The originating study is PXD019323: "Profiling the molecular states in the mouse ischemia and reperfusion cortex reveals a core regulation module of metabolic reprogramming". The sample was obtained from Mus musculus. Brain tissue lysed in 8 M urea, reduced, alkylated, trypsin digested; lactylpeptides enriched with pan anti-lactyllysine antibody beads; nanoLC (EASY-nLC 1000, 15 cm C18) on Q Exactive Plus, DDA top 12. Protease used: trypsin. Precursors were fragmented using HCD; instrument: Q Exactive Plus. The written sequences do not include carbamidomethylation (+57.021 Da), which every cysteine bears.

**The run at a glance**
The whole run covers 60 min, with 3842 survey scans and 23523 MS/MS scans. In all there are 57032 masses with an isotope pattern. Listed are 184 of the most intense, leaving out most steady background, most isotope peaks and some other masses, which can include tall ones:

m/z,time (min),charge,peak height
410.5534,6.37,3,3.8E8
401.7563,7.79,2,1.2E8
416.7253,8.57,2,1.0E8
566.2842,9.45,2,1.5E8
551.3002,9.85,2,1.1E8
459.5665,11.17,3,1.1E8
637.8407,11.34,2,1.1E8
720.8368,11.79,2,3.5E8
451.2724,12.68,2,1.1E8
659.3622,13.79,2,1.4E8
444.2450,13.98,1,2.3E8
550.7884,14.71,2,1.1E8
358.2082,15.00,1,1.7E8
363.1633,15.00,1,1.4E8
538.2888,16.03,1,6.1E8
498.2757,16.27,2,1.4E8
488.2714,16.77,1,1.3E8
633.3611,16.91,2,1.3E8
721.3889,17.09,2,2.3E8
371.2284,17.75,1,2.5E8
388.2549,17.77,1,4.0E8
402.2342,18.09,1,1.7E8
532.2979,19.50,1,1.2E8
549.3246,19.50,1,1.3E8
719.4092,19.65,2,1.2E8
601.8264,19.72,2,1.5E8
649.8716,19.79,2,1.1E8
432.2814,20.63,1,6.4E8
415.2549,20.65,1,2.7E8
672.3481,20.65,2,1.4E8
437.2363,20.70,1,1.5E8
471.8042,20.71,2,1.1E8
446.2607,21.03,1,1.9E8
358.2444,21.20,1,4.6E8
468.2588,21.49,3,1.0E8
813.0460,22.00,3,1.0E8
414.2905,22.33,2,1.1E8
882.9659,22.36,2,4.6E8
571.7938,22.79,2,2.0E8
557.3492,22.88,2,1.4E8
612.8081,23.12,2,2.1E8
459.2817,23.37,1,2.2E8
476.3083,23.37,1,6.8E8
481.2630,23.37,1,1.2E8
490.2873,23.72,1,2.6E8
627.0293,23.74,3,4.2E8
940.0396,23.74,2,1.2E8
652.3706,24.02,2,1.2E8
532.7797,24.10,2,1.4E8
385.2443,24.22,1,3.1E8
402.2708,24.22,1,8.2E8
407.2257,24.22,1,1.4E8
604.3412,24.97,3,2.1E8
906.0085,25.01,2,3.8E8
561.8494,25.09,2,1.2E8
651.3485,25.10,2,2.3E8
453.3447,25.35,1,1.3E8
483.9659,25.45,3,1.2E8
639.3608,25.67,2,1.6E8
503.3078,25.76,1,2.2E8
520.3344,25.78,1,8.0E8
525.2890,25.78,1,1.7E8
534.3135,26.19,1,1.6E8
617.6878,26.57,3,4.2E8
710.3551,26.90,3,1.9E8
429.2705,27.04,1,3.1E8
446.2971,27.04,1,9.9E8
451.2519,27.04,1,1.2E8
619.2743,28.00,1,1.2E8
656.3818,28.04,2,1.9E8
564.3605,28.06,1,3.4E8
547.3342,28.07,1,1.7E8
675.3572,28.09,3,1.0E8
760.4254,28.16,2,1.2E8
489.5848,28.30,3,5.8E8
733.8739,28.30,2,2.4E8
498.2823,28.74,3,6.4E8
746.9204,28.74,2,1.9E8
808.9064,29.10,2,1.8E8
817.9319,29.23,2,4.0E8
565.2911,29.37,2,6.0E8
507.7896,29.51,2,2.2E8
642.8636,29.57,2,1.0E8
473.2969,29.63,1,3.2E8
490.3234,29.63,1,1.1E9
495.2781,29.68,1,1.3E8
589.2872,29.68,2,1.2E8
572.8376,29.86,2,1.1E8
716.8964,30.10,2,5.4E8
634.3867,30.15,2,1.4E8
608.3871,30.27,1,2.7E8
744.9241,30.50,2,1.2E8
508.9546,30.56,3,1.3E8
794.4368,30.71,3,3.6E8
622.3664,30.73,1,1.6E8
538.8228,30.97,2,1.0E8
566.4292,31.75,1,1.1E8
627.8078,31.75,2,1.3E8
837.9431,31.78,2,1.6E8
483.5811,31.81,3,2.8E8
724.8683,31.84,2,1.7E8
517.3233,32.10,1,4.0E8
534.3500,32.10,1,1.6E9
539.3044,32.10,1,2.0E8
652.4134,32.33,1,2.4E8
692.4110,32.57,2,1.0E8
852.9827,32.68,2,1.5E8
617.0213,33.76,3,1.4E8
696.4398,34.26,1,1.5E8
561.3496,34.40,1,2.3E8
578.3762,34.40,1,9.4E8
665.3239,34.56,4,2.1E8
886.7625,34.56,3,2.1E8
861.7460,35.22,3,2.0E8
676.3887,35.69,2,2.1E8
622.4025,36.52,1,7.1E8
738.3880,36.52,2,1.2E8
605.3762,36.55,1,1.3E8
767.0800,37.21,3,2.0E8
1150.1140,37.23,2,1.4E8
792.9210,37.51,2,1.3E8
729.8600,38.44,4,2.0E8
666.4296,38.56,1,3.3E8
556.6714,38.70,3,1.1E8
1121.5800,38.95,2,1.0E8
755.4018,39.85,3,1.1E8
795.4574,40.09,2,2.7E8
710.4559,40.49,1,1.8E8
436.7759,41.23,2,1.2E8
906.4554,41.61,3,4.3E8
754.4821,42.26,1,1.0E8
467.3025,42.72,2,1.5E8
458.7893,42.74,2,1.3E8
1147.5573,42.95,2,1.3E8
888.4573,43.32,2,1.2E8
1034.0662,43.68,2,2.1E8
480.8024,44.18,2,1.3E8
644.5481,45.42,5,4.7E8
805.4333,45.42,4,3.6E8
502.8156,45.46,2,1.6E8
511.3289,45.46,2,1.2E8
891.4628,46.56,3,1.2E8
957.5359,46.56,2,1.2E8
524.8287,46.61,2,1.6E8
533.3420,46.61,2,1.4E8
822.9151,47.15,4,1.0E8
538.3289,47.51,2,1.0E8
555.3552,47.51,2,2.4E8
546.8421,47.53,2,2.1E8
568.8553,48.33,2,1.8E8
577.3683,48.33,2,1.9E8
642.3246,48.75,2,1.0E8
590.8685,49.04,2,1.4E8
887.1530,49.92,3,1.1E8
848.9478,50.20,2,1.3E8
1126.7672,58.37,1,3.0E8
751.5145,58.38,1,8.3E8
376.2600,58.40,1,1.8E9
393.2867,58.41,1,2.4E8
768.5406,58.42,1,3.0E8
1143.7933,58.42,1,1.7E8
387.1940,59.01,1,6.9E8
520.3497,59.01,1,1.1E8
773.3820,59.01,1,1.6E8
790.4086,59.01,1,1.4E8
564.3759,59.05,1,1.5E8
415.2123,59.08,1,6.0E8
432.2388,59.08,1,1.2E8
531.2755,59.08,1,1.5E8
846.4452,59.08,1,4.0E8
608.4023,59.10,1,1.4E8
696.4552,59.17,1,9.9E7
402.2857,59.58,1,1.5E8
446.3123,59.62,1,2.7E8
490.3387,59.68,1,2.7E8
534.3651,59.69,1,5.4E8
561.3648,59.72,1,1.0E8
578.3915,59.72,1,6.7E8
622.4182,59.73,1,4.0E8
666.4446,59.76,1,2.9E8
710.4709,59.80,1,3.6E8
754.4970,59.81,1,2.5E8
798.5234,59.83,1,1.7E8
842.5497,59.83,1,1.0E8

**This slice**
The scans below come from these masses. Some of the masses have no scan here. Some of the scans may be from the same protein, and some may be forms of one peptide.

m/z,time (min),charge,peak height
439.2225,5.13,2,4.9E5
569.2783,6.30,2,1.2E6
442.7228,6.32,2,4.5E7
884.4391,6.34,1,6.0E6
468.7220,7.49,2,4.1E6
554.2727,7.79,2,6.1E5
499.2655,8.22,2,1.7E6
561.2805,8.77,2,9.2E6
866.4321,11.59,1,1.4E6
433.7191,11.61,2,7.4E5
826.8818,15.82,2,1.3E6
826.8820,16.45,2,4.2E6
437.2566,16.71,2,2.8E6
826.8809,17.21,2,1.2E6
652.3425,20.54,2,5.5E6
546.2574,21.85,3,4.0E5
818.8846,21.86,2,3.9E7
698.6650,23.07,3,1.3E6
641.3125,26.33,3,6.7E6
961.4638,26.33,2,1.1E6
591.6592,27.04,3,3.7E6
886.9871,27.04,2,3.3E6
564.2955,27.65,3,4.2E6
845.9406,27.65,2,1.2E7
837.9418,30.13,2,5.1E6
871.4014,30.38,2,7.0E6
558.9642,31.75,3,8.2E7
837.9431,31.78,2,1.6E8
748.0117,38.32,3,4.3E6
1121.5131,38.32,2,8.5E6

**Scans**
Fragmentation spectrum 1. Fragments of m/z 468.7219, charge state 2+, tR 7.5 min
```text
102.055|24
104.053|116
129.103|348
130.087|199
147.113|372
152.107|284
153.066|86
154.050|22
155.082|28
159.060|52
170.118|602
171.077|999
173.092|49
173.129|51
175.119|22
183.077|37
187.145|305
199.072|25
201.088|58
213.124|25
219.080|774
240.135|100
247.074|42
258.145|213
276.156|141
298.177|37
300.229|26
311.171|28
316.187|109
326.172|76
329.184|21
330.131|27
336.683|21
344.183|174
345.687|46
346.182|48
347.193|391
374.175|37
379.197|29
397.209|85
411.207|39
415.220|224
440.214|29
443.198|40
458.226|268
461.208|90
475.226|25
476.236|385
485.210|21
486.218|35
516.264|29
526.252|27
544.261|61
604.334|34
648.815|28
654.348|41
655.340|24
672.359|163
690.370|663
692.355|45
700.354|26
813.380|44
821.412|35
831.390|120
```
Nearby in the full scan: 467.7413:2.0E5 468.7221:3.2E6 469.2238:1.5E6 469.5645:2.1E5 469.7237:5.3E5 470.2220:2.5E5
Match: DMK[+86.0368]EAEK (0.90)
Fragment annotation: 147.113: y1; 276.156: y2; 347.193: y3; 476.236: y4; 690.370: y5; 345.687: y5++; 821.412: y6; 411.207: y6++; 247.074: b2; 461.208: b3; 129.103: y1-H2O; 130.087: y1-NH3; 258.145: y2-H2O; 329.184: y3-H2O; 458.226: y4-H2O; 672.359: y5-H2O; 336.683: y5-H2O++; 443.198: b3-H2O; 219.080: a2; 173.092: int EA-CO; 183.077: int EA-H2O; 201.088: int EA; 316.187: int K[+86.0368]E-CO; 326.172: int K[+86.0368]E-H2O; 330.131: int EAE; 344.183: int K[+86.0368]E; 346.182: int MK[+86.0368]; 397.209: int K[+86.0368]EA-H2O; 415.220: int K[+86.0368]EA; 475.226: int MK[+86.0368]E; 544.261: int K[+86.0368]EAE; 102.055: imm E; 104.053: imm M

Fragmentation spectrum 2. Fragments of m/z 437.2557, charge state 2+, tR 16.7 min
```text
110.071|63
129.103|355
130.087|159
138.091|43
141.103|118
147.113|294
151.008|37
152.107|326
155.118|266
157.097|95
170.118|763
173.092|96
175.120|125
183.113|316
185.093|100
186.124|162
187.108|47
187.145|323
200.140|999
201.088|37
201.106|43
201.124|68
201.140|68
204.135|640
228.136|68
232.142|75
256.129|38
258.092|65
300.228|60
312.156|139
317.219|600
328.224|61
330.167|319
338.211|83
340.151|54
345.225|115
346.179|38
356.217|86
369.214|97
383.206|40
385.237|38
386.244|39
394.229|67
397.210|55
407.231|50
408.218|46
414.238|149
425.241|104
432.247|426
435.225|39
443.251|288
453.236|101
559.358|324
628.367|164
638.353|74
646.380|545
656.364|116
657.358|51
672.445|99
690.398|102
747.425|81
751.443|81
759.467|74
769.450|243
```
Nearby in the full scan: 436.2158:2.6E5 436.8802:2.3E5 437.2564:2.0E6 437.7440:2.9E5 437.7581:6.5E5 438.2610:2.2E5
Match: NLK[+86.0368]DLGK (0.90)
Fragment annotation: 147.113: y1; 204.135: y2; 317.219: y3; 432.247: y4; 646.380: y5; 759.467: y6; 228.136: b2; 129.103: y1-H2O; 130.087: y1-NH3; 186.124: y2-H2O; 187.108: y2-NH3; 414.238: y4-H2O; 628.367: y5-H2O; 425.241: b3-NH3; 200.140: a2; 443.251: int LK[+86.0368]D

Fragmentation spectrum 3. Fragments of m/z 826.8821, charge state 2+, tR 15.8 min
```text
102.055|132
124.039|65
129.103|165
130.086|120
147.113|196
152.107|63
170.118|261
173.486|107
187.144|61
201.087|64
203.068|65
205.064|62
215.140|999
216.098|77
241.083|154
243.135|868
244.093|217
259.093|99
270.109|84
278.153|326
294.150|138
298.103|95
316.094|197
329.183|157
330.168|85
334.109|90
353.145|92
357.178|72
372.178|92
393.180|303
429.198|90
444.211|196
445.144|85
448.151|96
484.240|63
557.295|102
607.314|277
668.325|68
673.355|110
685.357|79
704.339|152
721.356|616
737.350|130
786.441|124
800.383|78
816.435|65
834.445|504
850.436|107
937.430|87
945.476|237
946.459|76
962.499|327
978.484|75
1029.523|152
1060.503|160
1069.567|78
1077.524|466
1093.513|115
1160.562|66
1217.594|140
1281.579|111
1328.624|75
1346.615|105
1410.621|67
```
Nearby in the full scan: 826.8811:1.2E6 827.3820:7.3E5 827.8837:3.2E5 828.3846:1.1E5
Match: IEEGM[+15.9949]DQINK[+86.0368]DMK (0.90)
Fragment annotation: 147.113: y1; 278.153: y2; 393.180: y3; 607.314: y4; 721.356: y5; 834.445: y6; 962.499: y7; 1077.524: y8; 1281.579: y10; 1410.621: y11; 243.135: b2; 372.178: b3; 429.198: b4; 129.103: y1-H2O; 130.086: y1-NH3; 816.435: y6-H2O; 945.476: y7-NH3; 1060.503: y8-NH3; 1160.562: y9-CH4SO; 215.140: a2; 205.064: int GM[+15.9949]; 216.098: int DQ-CO; 241.083: int EE-H2O; 244.093: int DQ; 259.093: int EE; 316.094: int EGM[+15.9949]-H2O; 329.183: int NK[+86.0368]; 330.168: int K[+86.0368]D; 334.109: int EGM[+15.9949]; 357.178: int DQI; 444.211: int NK[+86.0368]D; 448.151: int GM[+15.9949]DQ; 557.295: int INK[+86.0368]D; 102.055: imm E

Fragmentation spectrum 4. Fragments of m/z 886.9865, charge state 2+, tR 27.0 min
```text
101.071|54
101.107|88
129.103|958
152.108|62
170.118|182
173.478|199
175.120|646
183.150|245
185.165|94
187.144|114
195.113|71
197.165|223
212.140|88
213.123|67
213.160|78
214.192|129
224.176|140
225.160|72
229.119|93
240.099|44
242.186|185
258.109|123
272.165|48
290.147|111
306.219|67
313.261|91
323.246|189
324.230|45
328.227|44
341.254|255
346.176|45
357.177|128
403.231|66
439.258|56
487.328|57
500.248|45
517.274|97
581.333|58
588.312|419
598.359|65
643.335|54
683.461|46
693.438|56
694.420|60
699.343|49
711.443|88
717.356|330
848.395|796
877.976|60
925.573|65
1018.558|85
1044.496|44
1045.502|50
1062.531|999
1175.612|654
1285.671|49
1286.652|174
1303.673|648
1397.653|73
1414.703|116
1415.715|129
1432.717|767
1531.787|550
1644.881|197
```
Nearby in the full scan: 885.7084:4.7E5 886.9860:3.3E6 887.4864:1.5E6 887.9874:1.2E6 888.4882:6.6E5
Match: KLVEQLK[+86.0368]MEANIDR (0.90)
Fragment annotation: 175.120: y1; 290.147: y2; 403.231: y3; 517.274: y4; 588.312: y5; 717.356: y6; 848.395: y7; 1062.531: y8; 1175.612: y9; 1303.673: y10; 1432.717: y11; 1531.787: y12; 1644.881: y13; 242.186: b2; 341.254: b3; 598.359: b5; 711.443: b6; 925.573: b7; 500.248: y4-NH3; 699.343: y6-H2O; 1045.502: y8-NH3; 1285.671: y10-H2O; 1286.652: y10-NH3; 643.335: y10-H2O++; 1414.703: y11-H2O; 224.176: b2-H2O; 225.160: b2-NH3; 323.246: b3-H2O; 324.230: b3-NH3; 581.333: b5-NH3; 693.438: b6-H2O; 694.420: b6-NH3; 101.107: a1; 214.192: a2; 313.261: a3; 877.976: p-H2O++; 185.165: int LV-CO; 213.160: int LV; 229.119: int VE; 240.099: int EQ-H2O; 258.109: int EQ; 357.177: int VEQ; 101.071: imm Q; 1415.715: y11-H2O iso1

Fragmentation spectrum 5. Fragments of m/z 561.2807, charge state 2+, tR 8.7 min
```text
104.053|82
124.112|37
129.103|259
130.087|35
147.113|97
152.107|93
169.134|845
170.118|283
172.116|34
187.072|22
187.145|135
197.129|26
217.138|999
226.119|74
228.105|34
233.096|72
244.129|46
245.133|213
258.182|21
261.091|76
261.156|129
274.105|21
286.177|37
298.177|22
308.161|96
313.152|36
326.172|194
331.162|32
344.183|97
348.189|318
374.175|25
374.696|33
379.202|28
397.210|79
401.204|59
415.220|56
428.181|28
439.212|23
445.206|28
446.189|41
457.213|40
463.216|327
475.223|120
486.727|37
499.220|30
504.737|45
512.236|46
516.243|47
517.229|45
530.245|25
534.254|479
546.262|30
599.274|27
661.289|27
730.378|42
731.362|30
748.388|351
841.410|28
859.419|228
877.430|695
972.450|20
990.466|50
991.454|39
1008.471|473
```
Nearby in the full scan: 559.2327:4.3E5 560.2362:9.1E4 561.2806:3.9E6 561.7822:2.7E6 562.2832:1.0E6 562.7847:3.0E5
Match: IMEK[+86.0368]ADSNK (0.90)
Fragment annotation: 147.113: y1; 261.156: y2; 348.189: y3; 463.216: y4; 534.254: y5; 748.388: y6; 374.696: y6++; 877.430: y7; 1008.471: y8; 504.737: y8++; 245.133: b2; 374.175: b3; 129.103: y1-H2O; 130.087: y1-NH3; 244.129: y2-NH3; 331.162: y3-NH3; 445.206: y4-H2O; 446.189: y4-NH3; 516.243: y5-H2O; 517.229: y5-NH3; 730.378: y6-H2O; 731.362: y6-NH3; 859.419: y7-H2O; 990.466: y8-H2O; 217.138: a2; 187.072: int AD; 233.096: int ME-CO; 258.182: int K[+86.0368]A-CO; 261.091: int ME; 274.105: int ADS; 286.177: int K[+86.0368]A; 326.172: int EK[+86.0368]-H2O; 344.183: int EK[+86.0368]; 397.210: int EK[+86.0368]A-H2O; 401.204: int K[+86.0368]AD; 415.220: int EK[+86.0368]A; 457.213: int MEK[+86.0368]-H2O; 475.223: int MEK[+86.0368]; 530.245: int EK[+86.0368]AD; 546.262: int MEK[+86.0368]A; 104.053: imm M

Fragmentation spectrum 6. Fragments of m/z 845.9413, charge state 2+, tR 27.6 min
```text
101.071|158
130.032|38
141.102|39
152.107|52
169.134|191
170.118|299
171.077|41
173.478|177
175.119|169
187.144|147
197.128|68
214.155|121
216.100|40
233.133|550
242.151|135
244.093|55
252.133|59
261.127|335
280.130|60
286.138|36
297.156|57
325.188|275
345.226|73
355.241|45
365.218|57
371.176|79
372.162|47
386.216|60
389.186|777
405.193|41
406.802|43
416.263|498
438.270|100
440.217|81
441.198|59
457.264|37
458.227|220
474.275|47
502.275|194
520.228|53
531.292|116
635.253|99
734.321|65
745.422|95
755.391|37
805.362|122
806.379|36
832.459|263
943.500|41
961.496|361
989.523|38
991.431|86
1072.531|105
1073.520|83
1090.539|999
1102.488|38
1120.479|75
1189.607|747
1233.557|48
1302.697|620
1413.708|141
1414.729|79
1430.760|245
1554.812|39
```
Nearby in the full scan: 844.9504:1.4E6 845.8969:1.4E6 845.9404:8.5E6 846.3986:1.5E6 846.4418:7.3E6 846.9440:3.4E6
Match: M[+15.9949]LQLVEESK[+86.0368]DAGIR (0.90)
Fragment annotation: 175.119: y1; 345.226: y3; 416.263: y4; 531.292: y5; 745.422: y6; 832.459: y7; 961.496: y8; 1090.539: y9; 1189.607: y10; 1302.697: y11; 1430.760: y12; 261.127: b2; 389.186: b3; 502.275: b4; 1072.531: y9-H2O; 1073.520: y9-NH3; 1413.708: y12-NH3; 197.128: b2-CH4SO; 325.188: b3-CH4SO; 371.176: b3-H2O; 372.162: b3-NH3; 438.270: b4-CH4SO; 233.133: a2; 474.275: a4; 214.155: int LQ-CO; 242.151: int LQ; 244.093: int DAG; 458.227: int K[+86.0368]DAG; 101.071: imm Q

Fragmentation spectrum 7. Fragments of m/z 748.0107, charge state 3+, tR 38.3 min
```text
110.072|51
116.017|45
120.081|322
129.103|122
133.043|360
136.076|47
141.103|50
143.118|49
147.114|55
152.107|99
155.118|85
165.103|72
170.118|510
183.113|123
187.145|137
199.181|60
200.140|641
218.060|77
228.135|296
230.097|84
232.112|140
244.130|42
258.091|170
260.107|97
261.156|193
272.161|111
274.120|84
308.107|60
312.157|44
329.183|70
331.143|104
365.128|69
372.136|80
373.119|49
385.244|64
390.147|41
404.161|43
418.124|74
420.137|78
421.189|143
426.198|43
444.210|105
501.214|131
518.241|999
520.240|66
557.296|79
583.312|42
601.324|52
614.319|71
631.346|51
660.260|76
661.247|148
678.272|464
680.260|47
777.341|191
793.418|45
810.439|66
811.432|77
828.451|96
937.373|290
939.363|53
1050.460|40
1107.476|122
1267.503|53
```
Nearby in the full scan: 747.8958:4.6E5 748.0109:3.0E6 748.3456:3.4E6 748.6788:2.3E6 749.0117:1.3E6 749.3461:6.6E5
Match: NLTDLGK[+86.0368]FCGLCVCPCNK (0.90)
Fragment annotation: 147.114: y1; 261.156: y2; 421.189: y3; 518.241: y4; 678.272: y5; 777.341: y6; 937.373: y7; 1050.460: y8; 1107.476: y9; 1267.503: y10; 228.135: b2; 329.183: b3; 444.210: b4; 557.296: b5; 614.319: b6; 828.451: b7; 129.103: y1-H2O; 244.130: y2-NH3; 404.161: y3-NH3; 501.214: y4-NH3; 661.247: y5-NH3; 312.157: b3-NH3; 426.198: b4-H2O; 810.439: b7-H2O; 200.140: a2; 218.060: int CG; 230.097: int CP-CO; 232.112: int CV-CO; 258.091: int CP; 260.107: int CV; 272.161: int GK[+86.0368]; 308.107: int FC; 331.143: int CGL; 365.128: int FCG; 372.136: int PCN; 385.244: int LGK[+86.0368]; 418.124: int CPC; 420.137: int CVC; 120.081: imm F; 133.043: imm C(cam)

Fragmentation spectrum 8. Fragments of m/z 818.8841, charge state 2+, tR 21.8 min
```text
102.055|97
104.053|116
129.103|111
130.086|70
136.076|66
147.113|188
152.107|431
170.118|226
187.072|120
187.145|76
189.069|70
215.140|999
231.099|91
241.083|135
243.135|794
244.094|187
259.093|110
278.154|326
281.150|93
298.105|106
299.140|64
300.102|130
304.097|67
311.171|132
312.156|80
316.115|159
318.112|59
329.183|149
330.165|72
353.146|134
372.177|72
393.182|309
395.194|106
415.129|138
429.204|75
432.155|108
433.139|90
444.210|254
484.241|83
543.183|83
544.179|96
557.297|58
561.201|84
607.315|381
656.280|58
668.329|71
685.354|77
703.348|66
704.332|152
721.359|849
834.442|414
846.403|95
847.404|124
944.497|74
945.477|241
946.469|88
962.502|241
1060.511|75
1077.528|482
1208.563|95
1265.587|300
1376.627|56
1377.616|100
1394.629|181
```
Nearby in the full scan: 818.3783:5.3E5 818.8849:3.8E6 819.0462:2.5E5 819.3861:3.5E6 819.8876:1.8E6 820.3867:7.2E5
Against scan 3, the neutral mass is about 16.00 Da lighter. Recurring here: scan 3's y1, y2, y3, y4, y5, y6, y7 and y8. Moved by the same mass: scan 3's y10 to 1265.587, y11 to 1394.629.
Match: IEEGMDQINK[+86.0368]DMK (0.90)
Fragment annotation: 147.113: y1; 278.154: y2; 393.182: y3; 607.315: y4; 721.359: y5; 834.442: y6; 962.502: y7; 1077.528: y8; 1208.563: y9; 1265.587: y10; 1394.629: y11; 243.135: b2; 372.177: b3; 429.204: b4; 129.103: y1-H2O; 130.086: y1-NH3; 703.348: y5-H2O; 704.332: y5-NH3; 944.497: y7-H2O; 945.477: y7-NH3; 1060.511: y8-NH3; 1376.627: y11-H2O; 1377.616: y11-NH3; 215.140: a2; 187.072: int EG; 189.069: int GM; 231.099: int EE-CO; 241.083: int EE-H2O; 244.094: int DQ; 259.093: int EE; 298.105: int EEG-H2O; 300.102: int EGM-H2O; 304.097: int GMD; 316.115: int EEG; 318.112: int EGM; 329.183: int NK[+86.0368]; 330.165: int K[+86.0368]D; 432.155: int GMDQ; 433.139: int EGMD; 444.210: int NK[+86.0368]D; 557.297: int INK[+86.0368]D; 102.055: imm E; 104.053: imm M

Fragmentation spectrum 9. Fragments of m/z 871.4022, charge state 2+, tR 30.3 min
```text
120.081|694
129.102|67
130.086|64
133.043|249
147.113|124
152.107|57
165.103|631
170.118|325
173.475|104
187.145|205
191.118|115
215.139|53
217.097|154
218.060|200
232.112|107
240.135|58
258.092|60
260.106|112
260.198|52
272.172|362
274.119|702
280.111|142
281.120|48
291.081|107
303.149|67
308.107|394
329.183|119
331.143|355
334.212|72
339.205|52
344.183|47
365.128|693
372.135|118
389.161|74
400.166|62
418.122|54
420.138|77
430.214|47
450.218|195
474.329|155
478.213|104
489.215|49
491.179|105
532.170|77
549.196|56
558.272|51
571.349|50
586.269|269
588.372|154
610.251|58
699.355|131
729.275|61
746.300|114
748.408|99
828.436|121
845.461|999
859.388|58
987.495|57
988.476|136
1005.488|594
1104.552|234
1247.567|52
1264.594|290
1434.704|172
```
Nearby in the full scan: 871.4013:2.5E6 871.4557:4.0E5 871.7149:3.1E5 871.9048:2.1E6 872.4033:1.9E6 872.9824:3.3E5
Match: FCGLCVCPCNK[+86.0368]LK (0.90)
Fragment annotation: 147.113: y1; 260.198: y2; 474.329: y3; 588.372: y4; 748.408: y5; 845.461: y6; 1005.488: y7; 1104.552: y8; 1264.594: y9; 1434.704: y11; 308.107: b2; 365.128: b3; 478.213: b4; 129.102: y1-H2O; 130.086: y1-NH3; 571.349: y4-NH3; 828.436: y6-NH3; 988.476: y7-NH3; 1247.567: y9-NH3; 280.111: a2; 450.218: a4; 218.060: int CG; 232.112: int CV-CO; 258.092: int CP; 260.106: int CV; 329.183: int NK[+86.0368]; 331.143: int CGL; 372.135: int PCN; 418.122: int CPC; 420.138: int CVC; 430.214: int GLCV; 489.215: int CNK[+86.0368]; 491.179: int CGLC; 586.269: int PCNK[+86.0368]; 699.355: int PCNK[+86.0368]L; 120.081: imm F; 133.043: imm C(cam)

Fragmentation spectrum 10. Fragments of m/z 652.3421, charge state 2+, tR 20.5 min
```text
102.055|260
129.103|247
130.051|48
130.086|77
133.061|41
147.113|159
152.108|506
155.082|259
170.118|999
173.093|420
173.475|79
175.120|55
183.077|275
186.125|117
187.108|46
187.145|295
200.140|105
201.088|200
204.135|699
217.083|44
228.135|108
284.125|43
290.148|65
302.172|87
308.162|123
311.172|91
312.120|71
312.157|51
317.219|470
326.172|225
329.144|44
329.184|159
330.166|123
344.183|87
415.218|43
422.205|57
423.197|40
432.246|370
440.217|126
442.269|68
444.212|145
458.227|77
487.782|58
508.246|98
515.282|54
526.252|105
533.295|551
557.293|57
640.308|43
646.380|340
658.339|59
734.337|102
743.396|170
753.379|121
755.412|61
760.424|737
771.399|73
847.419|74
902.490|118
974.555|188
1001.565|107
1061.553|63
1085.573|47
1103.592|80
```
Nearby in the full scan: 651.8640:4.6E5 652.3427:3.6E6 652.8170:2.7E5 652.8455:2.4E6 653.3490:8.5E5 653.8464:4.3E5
Match: EAEK[+86.0368]NLTDLGK (0.90)
Fragment annotation: 147.113: y1; 204.135: y2; 317.219: y3; 432.246: y4; 533.295: y5; 646.380: y6; 760.424: y7; 974.555: y8; 487.782: y8++; 1103.592: y9; 201.088: b2; 129.103: y1-H2O; 130.086: y1-NH3; 186.125: y2-H2O; 187.108: y2-NH3; 415.218: y4-NH3; 515.282: y5-H2O; 743.396: y7-NH3; 183.077: b2-H2O; 312.120: b3-H2O; 526.252: b4-H2O; 753.379: b6-H2O; 102.055: a1; 173.093: a2; 200.140: int NL-CO; 217.083: int TD; 228.135: int NL; 312.157: int LTD-H2O; 326.172: int EK[+86.0368]-H2O; 329.184: int K[+86.0368]N; 330.166: int LTD; 344.183: int EK[+86.0368]; 440.217: int EK[+86.0368]N-H2O; 442.269: int K[+86.0368]NL; 444.212: int NLTD; 458.227: int EK[+86.0368]N

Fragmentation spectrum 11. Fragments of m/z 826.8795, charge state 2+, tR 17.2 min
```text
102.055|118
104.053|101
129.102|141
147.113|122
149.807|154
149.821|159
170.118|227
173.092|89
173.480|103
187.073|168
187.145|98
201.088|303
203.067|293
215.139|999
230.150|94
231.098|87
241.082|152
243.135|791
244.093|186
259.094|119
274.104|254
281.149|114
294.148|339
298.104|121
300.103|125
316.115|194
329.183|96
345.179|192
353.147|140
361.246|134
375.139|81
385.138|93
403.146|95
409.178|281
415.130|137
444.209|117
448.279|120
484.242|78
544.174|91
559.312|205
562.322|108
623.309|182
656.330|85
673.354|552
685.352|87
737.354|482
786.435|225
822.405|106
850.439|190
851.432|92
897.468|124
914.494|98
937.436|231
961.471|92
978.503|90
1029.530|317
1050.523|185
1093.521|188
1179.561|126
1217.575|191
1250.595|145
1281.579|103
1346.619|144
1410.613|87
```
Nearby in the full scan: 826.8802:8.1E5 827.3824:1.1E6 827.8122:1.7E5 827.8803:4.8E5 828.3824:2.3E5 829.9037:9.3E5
The same precursor as scan 3. A modification may sit on another residue here, which would move the fragments between the two sites. Recurring here: that scan's b2, y1, y10 and y11.
Match: IEEGMDQINK[+86.0368]DM[+15.9949]K (0.90)
Fragment annotation: 147.113: y1; 294.148: y2; 409.178: y3; 623.309: y4; 737.354: y5; 850.439: y6; 978.503: y7; 1093.521: y8; 1281.579: y10; 1410.613: y11; 243.135: b2; 129.102: y1-H2O; 230.150: y2-CH4SO; 345.179: y3-CH4SO; 559.312: y4-CH4SO; 673.354: y5-CH4SO; 786.435: y6-CH4SO; 914.494: y7-CH4SO; 961.471: y7-NH3; 1029.530: y8-CH4SO; 215.139: a2; 298.104: int EEG-H2O; 316.115: int EEG; 444.209: int NK[+86.0368]D; 102.055: imm E; 104.053: imm M

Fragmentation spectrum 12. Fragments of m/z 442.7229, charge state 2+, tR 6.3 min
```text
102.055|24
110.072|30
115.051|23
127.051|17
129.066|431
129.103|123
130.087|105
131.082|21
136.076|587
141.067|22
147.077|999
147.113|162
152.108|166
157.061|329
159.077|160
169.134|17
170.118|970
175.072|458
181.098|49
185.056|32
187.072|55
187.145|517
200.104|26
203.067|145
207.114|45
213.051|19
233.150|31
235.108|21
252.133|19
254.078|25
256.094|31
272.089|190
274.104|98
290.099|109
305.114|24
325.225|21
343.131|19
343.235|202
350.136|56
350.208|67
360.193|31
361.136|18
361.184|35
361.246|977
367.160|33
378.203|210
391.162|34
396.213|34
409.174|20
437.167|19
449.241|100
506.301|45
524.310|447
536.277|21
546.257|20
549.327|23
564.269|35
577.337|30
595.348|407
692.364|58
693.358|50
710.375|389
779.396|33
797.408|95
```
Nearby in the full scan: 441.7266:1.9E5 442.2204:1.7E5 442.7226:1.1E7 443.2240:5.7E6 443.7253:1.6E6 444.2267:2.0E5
Match: SSDAYK[+86.0368]K (0.90)
Fragment annotation: 147.113: y1; 361.246: y2; 524.310: y3; 595.348: y4; 710.375: y5; 797.408: y6; 175.072: b2; 290.099: b3; 361.136: b4; 129.103: y1-H2O; 130.087: y1-NH3; 343.235: y2-H2O; 506.301: y3-H2O; 577.337: y4-H2O; 692.364: y5-H2O; 779.396: y6-H2O; 157.061: b2-H2O; 272.089: b3-H2O; 147.077: a2; 159.077: int DA-CO; 185.056: int SD-H2O; 187.072: int DA; 203.067: int SD; 207.114: int AY-CO; 235.108: int AY; 256.094: int SDA-H2O; 274.104: int SDA; 350.136: int DAY; 350.208: int YK[+86.0368]-CO; 378.203: int YK[+86.0368]; 437.167: int SDAY; 449.241: int AYK[+86.0368]; 564.269: int DAYK[+86.0368]; 136.076: imm Y

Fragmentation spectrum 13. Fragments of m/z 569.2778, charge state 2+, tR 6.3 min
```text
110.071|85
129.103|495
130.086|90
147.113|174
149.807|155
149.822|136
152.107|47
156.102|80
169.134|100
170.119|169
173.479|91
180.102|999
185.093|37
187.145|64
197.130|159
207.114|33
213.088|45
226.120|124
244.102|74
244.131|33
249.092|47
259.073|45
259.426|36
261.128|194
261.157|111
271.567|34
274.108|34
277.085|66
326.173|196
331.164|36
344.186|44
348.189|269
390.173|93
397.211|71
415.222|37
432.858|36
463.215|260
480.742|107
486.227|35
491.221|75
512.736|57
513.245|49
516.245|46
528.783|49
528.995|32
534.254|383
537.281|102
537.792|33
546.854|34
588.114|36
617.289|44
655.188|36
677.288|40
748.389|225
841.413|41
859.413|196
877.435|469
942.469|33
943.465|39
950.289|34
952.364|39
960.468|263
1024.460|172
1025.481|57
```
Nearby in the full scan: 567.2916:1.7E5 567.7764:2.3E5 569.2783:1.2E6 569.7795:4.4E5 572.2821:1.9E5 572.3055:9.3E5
Compared with scan 5, this peptide measures about 15.99 Da heavier. Shared peaks include that scan's y1, y2, y3, y4, y5, y6 and y7. Shifted by that mass, divided by the ion's charge: that scan's b2 to 261.128, b3 to 390.173, y8 to 1024.460, y8++ to 512.736.
Match: IM[+15.9949]EK[+86.0368]ADSNK (0.90)
Fragment annotation: 147.113: y1; 261.157: y2; 348.189: y3; 463.215: y4; 534.254: y5; 748.389: y6; 877.435: y7; 1024.460: y8; 512.736: y8++; 261.128: b2; 390.173: b3; 129.103: y1-H2O; 130.086: y1-NH3; 244.131: y2-NH3; 331.164: y3-NH3; 516.245: y5-H2O; 859.413: y7-H2O; 960.468: y8-CH4SO; 197.130: b2-CH4SO; 326.173: b3-CH4SO; 537.281: p-CH4SO++; 397.211: int EK[+86.0368]A-H2O; 415.222: int EK[+86.0368]A; 491.221: int M[+15.9949]EK[+86.0368]

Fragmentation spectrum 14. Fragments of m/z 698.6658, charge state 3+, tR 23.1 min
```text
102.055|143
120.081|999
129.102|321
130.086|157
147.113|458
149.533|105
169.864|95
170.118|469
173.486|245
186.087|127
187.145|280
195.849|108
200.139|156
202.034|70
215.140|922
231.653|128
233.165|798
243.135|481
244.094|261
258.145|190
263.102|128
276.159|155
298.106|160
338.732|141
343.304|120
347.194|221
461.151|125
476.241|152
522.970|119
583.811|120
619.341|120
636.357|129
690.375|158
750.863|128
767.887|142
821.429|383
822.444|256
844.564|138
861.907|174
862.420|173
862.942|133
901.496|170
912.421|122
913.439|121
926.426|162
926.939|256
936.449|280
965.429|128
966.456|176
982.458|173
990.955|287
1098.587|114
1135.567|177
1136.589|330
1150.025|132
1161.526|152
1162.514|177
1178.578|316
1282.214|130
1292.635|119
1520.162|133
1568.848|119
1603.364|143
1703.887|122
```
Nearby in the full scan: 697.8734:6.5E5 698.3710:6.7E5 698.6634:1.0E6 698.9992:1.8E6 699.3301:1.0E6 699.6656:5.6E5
Compared with scan 8, the neutral mass is about 457.22 Da heavier. The peaks in common include that scan's b2 and y1. Moved by the same mass: scan 8's y5 to 1178.578 (y9 here).
Match: IEEGMDQINKDMK[+86.0368]EAEK (0.90)
Fragment annotation: 147.113: y1; 276.159: y2; 347.194: y3; 476.241: y4; 690.375: y5; 936.449: y7; 1178.578: y9; 767.887: y12++; 861.907: y14++; 926.426: y15++; 990.955: y16++; 243.135: b2; 129.102: y1-H2O; 130.086: y1-NH3; 258.145: y2-H2O; 1161.526: y9-NH3; 982.458: y16-NH3++; 965.429: b16-H2O++; 215.140: a2; 102.055: imm E

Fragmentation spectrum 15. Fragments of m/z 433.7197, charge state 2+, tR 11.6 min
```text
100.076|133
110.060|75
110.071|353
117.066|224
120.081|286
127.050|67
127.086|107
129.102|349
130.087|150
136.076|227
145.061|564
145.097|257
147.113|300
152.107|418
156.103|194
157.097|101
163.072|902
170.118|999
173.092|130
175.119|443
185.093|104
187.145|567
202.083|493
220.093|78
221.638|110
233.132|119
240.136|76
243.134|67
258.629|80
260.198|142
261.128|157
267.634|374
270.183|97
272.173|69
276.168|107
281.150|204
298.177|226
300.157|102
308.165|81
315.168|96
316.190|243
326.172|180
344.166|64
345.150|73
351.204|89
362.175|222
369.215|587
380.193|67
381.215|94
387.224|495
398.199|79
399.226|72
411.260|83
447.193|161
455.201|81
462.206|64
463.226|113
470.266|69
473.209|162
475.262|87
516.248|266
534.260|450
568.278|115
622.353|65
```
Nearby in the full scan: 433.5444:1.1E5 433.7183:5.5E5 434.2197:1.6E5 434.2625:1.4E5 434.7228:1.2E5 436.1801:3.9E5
Match: ATK[+86.0368]M[+15.9949]LGSG (0.90)
Fragment annotation: 163.072: y2; 220.093: y3; 398.199: y7++; 173.092: b2; 387.224: b3; 534.260: b4; 267.634: b4++; 145.061: y2-H2O; 202.083: y3-H2O; 315.168: y4-H2O; 462.206: y5-H2O; 369.215: b3-H2O; 516.248: b4-H2O; 258.629: b4-H2O++; 145.097: a2; 463.226: int TK[+86.0368]M[+15.9949]; 475.262: int K[+86.0368]M[+15.9949]L

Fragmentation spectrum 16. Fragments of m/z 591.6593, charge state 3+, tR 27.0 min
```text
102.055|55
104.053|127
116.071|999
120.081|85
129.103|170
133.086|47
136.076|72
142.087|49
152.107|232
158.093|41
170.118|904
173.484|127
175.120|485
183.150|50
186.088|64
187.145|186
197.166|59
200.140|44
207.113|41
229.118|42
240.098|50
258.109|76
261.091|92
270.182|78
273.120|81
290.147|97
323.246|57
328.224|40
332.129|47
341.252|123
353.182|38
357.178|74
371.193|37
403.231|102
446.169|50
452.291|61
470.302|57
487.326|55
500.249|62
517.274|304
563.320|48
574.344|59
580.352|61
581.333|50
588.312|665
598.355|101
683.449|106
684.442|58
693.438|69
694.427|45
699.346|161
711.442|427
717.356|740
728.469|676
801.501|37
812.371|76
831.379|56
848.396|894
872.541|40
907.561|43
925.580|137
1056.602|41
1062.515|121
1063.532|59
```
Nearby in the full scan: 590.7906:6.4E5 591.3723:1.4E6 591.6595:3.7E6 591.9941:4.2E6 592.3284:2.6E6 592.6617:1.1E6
The same neutral mass as scan 4, at another charge and at about the same time. Shared peaks include that scan's b7, y1, y2, y3, y4, y5, y6 and y7.
Match: KLVEQLK[+86.0368]MEANIDR (0.90)
Fragment annotation: 175.120: y1; 290.147: y2; 403.231: y3; 517.274: y4; 588.312: y5; 717.356: y6; 848.396: y7; 341.252: b3; 470.302: b4; 598.355: b5; 711.442: b6; 925.580: b7; 158.093: y1-NH3; 273.120: y2-NH3; 500.249: y4-NH3; 699.346: y6-H2O; 323.246: b3-H2O; 452.291: b4-H2O; 580.352: b5-H2O; 581.333: b5-NH3; 693.438: b6-H2O; 907.561: b7-H2O; 683.449: a6; 186.088: int AN; 229.118: int VE; 240.098: int EQ-H2O; 258.109: int EQ; 261.091: int ME; 328.224: int LK[+86.0368]; 332.129: int MEA; 353.182: int EQL-H2O; 357.178: int VEQ; 371.193: int EQL; 446.169: int MEAN; 102.055: imm E; 104.053: imm M

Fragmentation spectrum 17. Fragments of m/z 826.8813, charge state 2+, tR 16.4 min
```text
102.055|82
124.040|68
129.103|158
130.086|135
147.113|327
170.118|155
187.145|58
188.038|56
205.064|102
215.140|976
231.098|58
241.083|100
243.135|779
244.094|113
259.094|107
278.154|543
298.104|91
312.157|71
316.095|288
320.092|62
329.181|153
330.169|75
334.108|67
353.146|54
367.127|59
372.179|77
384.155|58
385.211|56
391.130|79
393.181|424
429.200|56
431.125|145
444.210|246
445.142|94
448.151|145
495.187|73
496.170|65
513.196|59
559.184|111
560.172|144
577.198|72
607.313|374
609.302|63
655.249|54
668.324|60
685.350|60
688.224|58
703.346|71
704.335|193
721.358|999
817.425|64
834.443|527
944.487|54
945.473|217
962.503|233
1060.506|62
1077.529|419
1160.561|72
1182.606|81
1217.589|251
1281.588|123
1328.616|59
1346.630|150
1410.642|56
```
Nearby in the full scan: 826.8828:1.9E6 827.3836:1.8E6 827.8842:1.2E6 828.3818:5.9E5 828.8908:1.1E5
The same precursor as scan 3. Recurring here: that scan's y3, y4, y5, y6, y7, y8, y10 and y11.
Match: IEEGM[+15.9949]DQINK[+86.0368]DMK (0.90)
Fragment annotation: 147.113: y1; 278.154: y2; 393.181: y3; 607.313: y4; 721.358: y5; 834.443: y6; 962.503: y7; 1077.529: y8; 1281.588: y10; 1410.642: y11; 243.135: b2; 372.179: b3; 429.200: b4; 129.103: y1-H2O; 130.086: y1-NH3; 703.346: y5-H2O; 704.335: y5-NH3; 944.487: y7-H2O; 945.473: y7-NH3; 1060.506: y8-NH3; 1160.561: y9-CH4SO; 1217.589: y10-CH4SO; 1346.630: y11-CH4SO; 215.140: a2; 205.064: int GM[+15.9949]; 231.098: int EE-CO; 241.083: int EE-H2O; 244.094: int DQ; 259.094: int EE; 316.095: int EGM[+15.9949]-H2O; 320.092: int GM[+15.9949]D; 329.181: int NK[+86.0368]; 330.169: int K[+86.0368]D; 334.108: int EGM[+15.9949]; 391.130: int M[+15.9949]DQ; 444.210: int NK[+86.0368]D; 448.151: int GM[+15.9949]DQ; 102.055: imm E

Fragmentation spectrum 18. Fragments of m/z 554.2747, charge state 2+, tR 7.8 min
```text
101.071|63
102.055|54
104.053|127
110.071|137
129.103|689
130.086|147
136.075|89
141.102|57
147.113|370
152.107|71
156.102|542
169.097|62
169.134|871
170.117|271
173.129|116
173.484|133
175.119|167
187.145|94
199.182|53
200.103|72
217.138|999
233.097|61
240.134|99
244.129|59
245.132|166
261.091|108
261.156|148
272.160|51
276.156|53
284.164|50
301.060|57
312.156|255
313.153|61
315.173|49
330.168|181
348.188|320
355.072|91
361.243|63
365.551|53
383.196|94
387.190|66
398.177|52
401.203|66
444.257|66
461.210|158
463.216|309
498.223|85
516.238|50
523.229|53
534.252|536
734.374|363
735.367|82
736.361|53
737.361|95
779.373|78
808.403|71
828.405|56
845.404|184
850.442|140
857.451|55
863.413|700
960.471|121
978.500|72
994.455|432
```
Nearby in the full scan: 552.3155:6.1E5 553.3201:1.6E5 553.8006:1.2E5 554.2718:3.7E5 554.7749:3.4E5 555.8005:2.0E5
Compared with scan 5, the neutral mass is about 14.01 Da lighter. Recurring here: scan 5's b2, y1, y2, y3, y4 and y5. Shifted by that mass: scan 5's y6 to 734.374, y7 to 863.413, y8 to 994.455.
Match: IMEK[+72.0211]ADSNK (0.75) / other (0.25)
Fragment annotation: 147.113: y1; 261.156: y2; 348.188: y3; 463.216: y4; 534.252: y5; 734.374: y6; 863.413: y7; 994.455: y8; 245.132: b2; 129.103: y1-H2O; 130.086: y1-NH3; 244.129: y2-NH3; 516.238: y5-H2O; 845.404: y7-H2O; 217.138: a2; 233.097: int ME-CO; 261.091: int ME; 272.160: int K[+72.0211]A; 312.156: int EK[+72.0211]-H2O; 330.168: int EK[+72.0211]; 383.196: int EK[+72.0211]A-H2O; 387.190: int K[+72.0211]AD; 401.203: int EK[+72.0211]A; 461.210: int MEK[+72.0211]; 102.055: imm E; 104.053: imm M

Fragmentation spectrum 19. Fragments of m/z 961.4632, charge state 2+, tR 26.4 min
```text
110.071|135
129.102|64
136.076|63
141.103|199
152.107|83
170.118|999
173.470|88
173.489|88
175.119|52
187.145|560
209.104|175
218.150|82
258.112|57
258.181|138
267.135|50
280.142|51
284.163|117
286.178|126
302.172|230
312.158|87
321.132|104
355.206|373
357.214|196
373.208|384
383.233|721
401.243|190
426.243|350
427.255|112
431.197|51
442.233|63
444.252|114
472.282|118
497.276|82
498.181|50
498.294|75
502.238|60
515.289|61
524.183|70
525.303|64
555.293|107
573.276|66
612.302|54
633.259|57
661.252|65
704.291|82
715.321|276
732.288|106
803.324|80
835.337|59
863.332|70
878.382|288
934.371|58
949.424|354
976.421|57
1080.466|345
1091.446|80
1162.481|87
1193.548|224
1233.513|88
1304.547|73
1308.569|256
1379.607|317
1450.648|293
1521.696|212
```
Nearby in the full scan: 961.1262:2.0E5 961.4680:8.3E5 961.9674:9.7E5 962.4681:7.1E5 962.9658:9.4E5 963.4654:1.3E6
Match: VSK[+86.0368]AAADLMAYCEAHAK (0.90)
Fragment annotation: 218.150: y2; 355.206: y3; 426.243: y4; 555.293: y5; 715.321: y6; 878.382: y7; 949.424: y8; 1080.466: y9; 1193.548: y10; 1308.569: y11; 1379.607: y12; 1450.648: y13; 1521.696: y14; 401.243: b3; 472.282: b4; 129.102: y1-H2O; 383.233: b3-H2O; 525.303: b5-H2O; 209.104: int AH; 258.181: int K[+86.0368]A-CO; 280.142: int AHA; 284.163: int SK[+86.0368]-H2O; 286.178: int K[+86.0368]A; 302.172: int SK[+86.0368]; 357.214: int K[+86.0368]AA; 373.208: int SK[+86.0368]A; 431.197: int ADLM; 498.181: int CEAH; 524.183: int AYCE; 110.071: imm H; 136.076: imm Y

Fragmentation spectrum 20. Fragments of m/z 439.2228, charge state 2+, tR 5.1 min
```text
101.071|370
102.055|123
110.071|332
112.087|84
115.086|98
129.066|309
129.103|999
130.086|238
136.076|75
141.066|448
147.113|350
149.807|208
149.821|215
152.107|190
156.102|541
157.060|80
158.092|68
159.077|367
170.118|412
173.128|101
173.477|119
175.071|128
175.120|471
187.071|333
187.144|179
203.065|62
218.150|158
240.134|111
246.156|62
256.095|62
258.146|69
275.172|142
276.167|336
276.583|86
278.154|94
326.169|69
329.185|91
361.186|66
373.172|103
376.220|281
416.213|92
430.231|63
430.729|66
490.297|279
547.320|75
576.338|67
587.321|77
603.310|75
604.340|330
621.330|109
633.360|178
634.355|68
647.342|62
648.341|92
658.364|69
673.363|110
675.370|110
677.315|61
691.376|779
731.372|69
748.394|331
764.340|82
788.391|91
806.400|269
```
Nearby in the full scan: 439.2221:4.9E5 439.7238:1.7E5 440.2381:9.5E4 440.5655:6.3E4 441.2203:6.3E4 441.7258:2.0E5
Match: ADSNK[+86.0368]TR (0.90)
Fragment annotation: 175.120: y1; 276.167: y2; 490.297: y3; 604.340: y4; 691.376: y5; 806.400: y6; 187.071: b2; 158.092: y1-NH3; 587.321: y4-NH3; 673.363: y5-H2O; 788.391: y6-H2O; 256.095: b3-H2O; 159.077: a2; 416.213: int SNK[+86.0368]; 430.231: int NK[+86.0368]T; 112.087: imm R-NH3

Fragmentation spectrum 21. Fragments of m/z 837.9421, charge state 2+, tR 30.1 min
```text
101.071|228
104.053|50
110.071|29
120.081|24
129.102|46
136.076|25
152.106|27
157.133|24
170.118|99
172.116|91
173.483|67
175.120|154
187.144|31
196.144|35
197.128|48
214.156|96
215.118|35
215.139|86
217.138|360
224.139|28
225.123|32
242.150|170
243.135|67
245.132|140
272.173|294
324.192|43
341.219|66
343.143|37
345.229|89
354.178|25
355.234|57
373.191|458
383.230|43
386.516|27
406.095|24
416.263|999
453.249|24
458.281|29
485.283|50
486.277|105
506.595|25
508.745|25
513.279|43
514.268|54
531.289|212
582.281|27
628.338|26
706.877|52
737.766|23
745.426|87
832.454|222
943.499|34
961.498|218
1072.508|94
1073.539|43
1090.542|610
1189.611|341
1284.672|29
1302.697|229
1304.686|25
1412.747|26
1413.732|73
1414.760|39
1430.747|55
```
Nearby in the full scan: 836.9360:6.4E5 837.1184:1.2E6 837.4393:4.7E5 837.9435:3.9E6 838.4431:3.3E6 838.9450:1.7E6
Relative to scan 6, this peptide measures about 16.00 Da lighter. Shared peaks include that scan's y5, y6, y7, y8, y9, y10, y11 and y12. Moved by the same mass: that scan's b2 to 245.132, b3 to 373.191, b4 to 486.277.
Match: MLQLVEESK[+86.0368]DAGIR (0.90)
Fragment annotation: 175.120: y1; 345.229: y3; 416.263: y4; 531.289: y5; 745.426: y6; 832.454: y7; 961.498: y8; 1090.542: y9; 1189.611: y10; 1302.697: y11; 1430.747: y12; 245.132: b2; 373.191: b3; 486.277: b4; 513.279: y5-H2O; 514.268: y5-NH3; 1284.672: y11-H2O; 1412.747: y12-H2O; 1413.732: y12-NH3; 706.877: y12-H2O++; 217.138: a2; 458.281: a4; 214.156: int LQ-CO; 242.150: int LQ; 341.219: int QLV; 355.234: int LQL; 101.071: imm Q; 104.053: imm M

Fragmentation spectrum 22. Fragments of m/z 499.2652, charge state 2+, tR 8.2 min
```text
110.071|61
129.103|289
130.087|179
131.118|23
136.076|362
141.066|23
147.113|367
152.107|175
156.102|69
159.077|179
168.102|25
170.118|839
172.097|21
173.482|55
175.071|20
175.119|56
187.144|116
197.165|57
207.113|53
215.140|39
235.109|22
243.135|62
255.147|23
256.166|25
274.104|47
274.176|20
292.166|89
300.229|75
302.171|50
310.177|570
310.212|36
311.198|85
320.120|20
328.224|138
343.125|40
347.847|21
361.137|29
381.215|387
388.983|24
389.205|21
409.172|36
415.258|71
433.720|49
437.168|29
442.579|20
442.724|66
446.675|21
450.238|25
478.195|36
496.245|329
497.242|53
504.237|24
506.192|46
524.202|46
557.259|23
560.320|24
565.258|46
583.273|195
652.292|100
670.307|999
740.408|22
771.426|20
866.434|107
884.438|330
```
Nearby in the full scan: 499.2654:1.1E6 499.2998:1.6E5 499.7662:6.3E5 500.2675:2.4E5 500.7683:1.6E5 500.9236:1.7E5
Match: LK[+86.0368]SSDAYK (0.90)
Fragment annotation: 147.113: y1; 310.177: y2; 381.215: y3; 496.245: y4; 583.273: y5; 670.307: y6; 884.438: y7; 442.724: y7++; 328.224: b2; 415.258: b3; 129.103: y1-H2O; 130.087: y1-NH3; 292.166: y2-H2O; 565.258: y5-H2O; 652.292: y6-H2O; 866.434: y7-H2O; 433.720: y7-H2O++; 310.212: b2-H2O; 311.198: b2-NH3; 243.135: b4-NH3++; 300.229: a2; 175.071: int SS; 207.113: int AY-CO; 235.109: int AY; 274.104: int SDA; 274.176: int K[+86.0368]S-CO; 302.171: int K[+86.0368]S; 361.137: int SSDA; 389.205: int K[+86.0368]SS; 437.168: int SDAY; 136.076: imm Y

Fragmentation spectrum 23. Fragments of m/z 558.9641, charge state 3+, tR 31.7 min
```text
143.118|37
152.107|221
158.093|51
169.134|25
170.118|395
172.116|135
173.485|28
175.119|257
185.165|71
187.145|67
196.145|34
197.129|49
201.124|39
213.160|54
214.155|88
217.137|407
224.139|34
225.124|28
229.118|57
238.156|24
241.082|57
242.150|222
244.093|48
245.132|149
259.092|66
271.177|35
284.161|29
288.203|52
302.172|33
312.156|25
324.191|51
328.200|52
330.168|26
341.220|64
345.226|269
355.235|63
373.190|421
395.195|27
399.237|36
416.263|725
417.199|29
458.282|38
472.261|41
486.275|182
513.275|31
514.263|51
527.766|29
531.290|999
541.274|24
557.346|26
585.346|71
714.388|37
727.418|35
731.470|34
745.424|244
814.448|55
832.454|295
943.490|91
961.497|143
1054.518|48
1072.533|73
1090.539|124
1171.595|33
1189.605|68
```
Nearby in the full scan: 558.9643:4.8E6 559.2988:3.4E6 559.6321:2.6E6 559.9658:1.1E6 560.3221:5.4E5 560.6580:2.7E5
Same neutral mass as scan 21, in a different charge state, but 2 min later. Recurring here: scan 21's y3, y4, y5, y6, y7, y8, y9 and y10.
Match: MLQLVEESK[+86.0368]DAGIR (0.90)
Fragment annotation: 175.119: y1; 288.203: y2; 345.226: y3; 416.263: y4; 531.290: y5; 745.424: y6; 832.454: y7; 961.497: y8; 1090.539: y9; 1189.605: y10; 245.132: b2; 373.190: b3; 486.275: b4; 585.346: b5; 714.388: b6; 158.093: y1-NH3; 271.177: y2-NH3; 328.200: y3-NH3; 399.237: y4-NH3; 513.275: y5-H2O; 514.263: y5-NH3; 727.418: y6-H2O; 814.448: y7-H2O; 943.490: y8-H2O; 1072.533: y9-H2O; 1171.595: y10-H2O; 217.137: a2; 458.282: a4; 557.346: a5; 185.165: int LV-CO; 201.124: int VE-CO; 213.160: int LV; 214.155: int LQ-CO; 229.118: int VE; 241.082: int EE-H2O; 242.150: int LQ; 244.093: int DAG; 259.092: int EE; 284.161: int SK[+86.0368]-H2O; 302.172: int SK[+86.0368]; 330.168: int K[+86.0368]D; 341.220: int QLV; 355.235: int LQL; 417.199: int SK[+86.0368]D

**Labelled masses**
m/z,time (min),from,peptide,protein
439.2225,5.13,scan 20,ADSNK[+86.0368]TR,Snap25
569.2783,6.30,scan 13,IM[+15.9949]EK[+86.0368]ADSNK,Snap25
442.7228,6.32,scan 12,SSDAYK[+86.0368]K,Snap25
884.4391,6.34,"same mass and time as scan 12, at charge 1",SSDAYK[+86.0368]K,Snap25
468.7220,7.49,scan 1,DMK[+86.0368]EAEK,Snap25
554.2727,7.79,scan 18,IMEK[+72.0211]ADSNK (uncertain),"Snap25, if the peptide is right"
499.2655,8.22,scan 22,LK[+86.0368]SSDAYK,Snap25
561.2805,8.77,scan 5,IMEK[+86.0368]ADSNK,Snap25
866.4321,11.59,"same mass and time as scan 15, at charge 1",ATK[+86.0368]M[+15.9949]LGSG,Snap25
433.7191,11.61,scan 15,ATK[+86.0368]M[+15.9949]LGSG,Snap25
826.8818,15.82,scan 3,IEEGM[+15.9949]DQINK[+86.0368]DMK,Snap25
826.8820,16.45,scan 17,IEEGM[+15.9949]DQINK[+86.0368]DMK,Snap25
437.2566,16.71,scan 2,NLK[+86.0368]DLGK,a variant or close relative of Snap25
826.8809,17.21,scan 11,IEEGMDQINK[+86.0368]DM[+15.9949]K,Snap25
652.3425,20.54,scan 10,EAEK[+86.0368]NLTDLGK,Snap25
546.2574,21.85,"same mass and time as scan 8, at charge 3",IEEGMDQINK[+86.0368]DMK,Snap25
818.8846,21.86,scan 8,IEEGMDQINK[+86.0368]DMK,Snap25
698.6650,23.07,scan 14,IEEGMDQINKDMK[+86.0368]EAEK,Snap25
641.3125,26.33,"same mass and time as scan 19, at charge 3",VSK[+86.0368]AAADLMAYCEAHAK,Gng2
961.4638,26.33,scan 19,VSK[+86.0368]AAADLMAYCEAHAK,Gng2
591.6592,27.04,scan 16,KLVEQLK[+86.0368]MEANIDR,Gng2
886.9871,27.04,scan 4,KLVEQLK[+86.0368]MEANIDR,Gng2
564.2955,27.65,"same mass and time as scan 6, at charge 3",M[+15.9949]LQLVEESK[+86.0368]DAGIR,Snap25
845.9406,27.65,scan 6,M[+15.9949]LQLVEESK[+86.0368]DAGIR,Snap25
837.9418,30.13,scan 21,MLQLVEESK[+86.0368]DAGIR,Snap25
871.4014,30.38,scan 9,FCGLCVCPCNK[+86.0368]LK,Snap25
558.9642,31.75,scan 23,MLQLVEESK[+86.0368]DAGIR,Snap25
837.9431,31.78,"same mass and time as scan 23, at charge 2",MLQLVEESK[+86.0368]DAGIR,Snap25
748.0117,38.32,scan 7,NLTDLGK[+86.0368]FCGLCVCPCNK,Snap25
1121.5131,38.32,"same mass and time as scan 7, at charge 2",NLTDLGK[+86.0368]FCGLCVCPCNK,Snap25

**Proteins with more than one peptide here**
- Scans 1, 2, 3, 5, 6, 7, 8, 9, 10, 11, 12, 13, 14, 15, 17, 20, 21, 22 and 23: 13 peptides of Synaptosomal-associated protein 25 (Snap25, P60879) or of its close relatives. Scan 18 may belong here too.
- Scans 4, 16 and 19: 2 peptides of Guanine nucleotide-binding protein G(I)/G(S)/G(O) subunit gamma-2 (Gng2, P63213). These scans cover residues 14-27 and 30-46 of its 71 residues.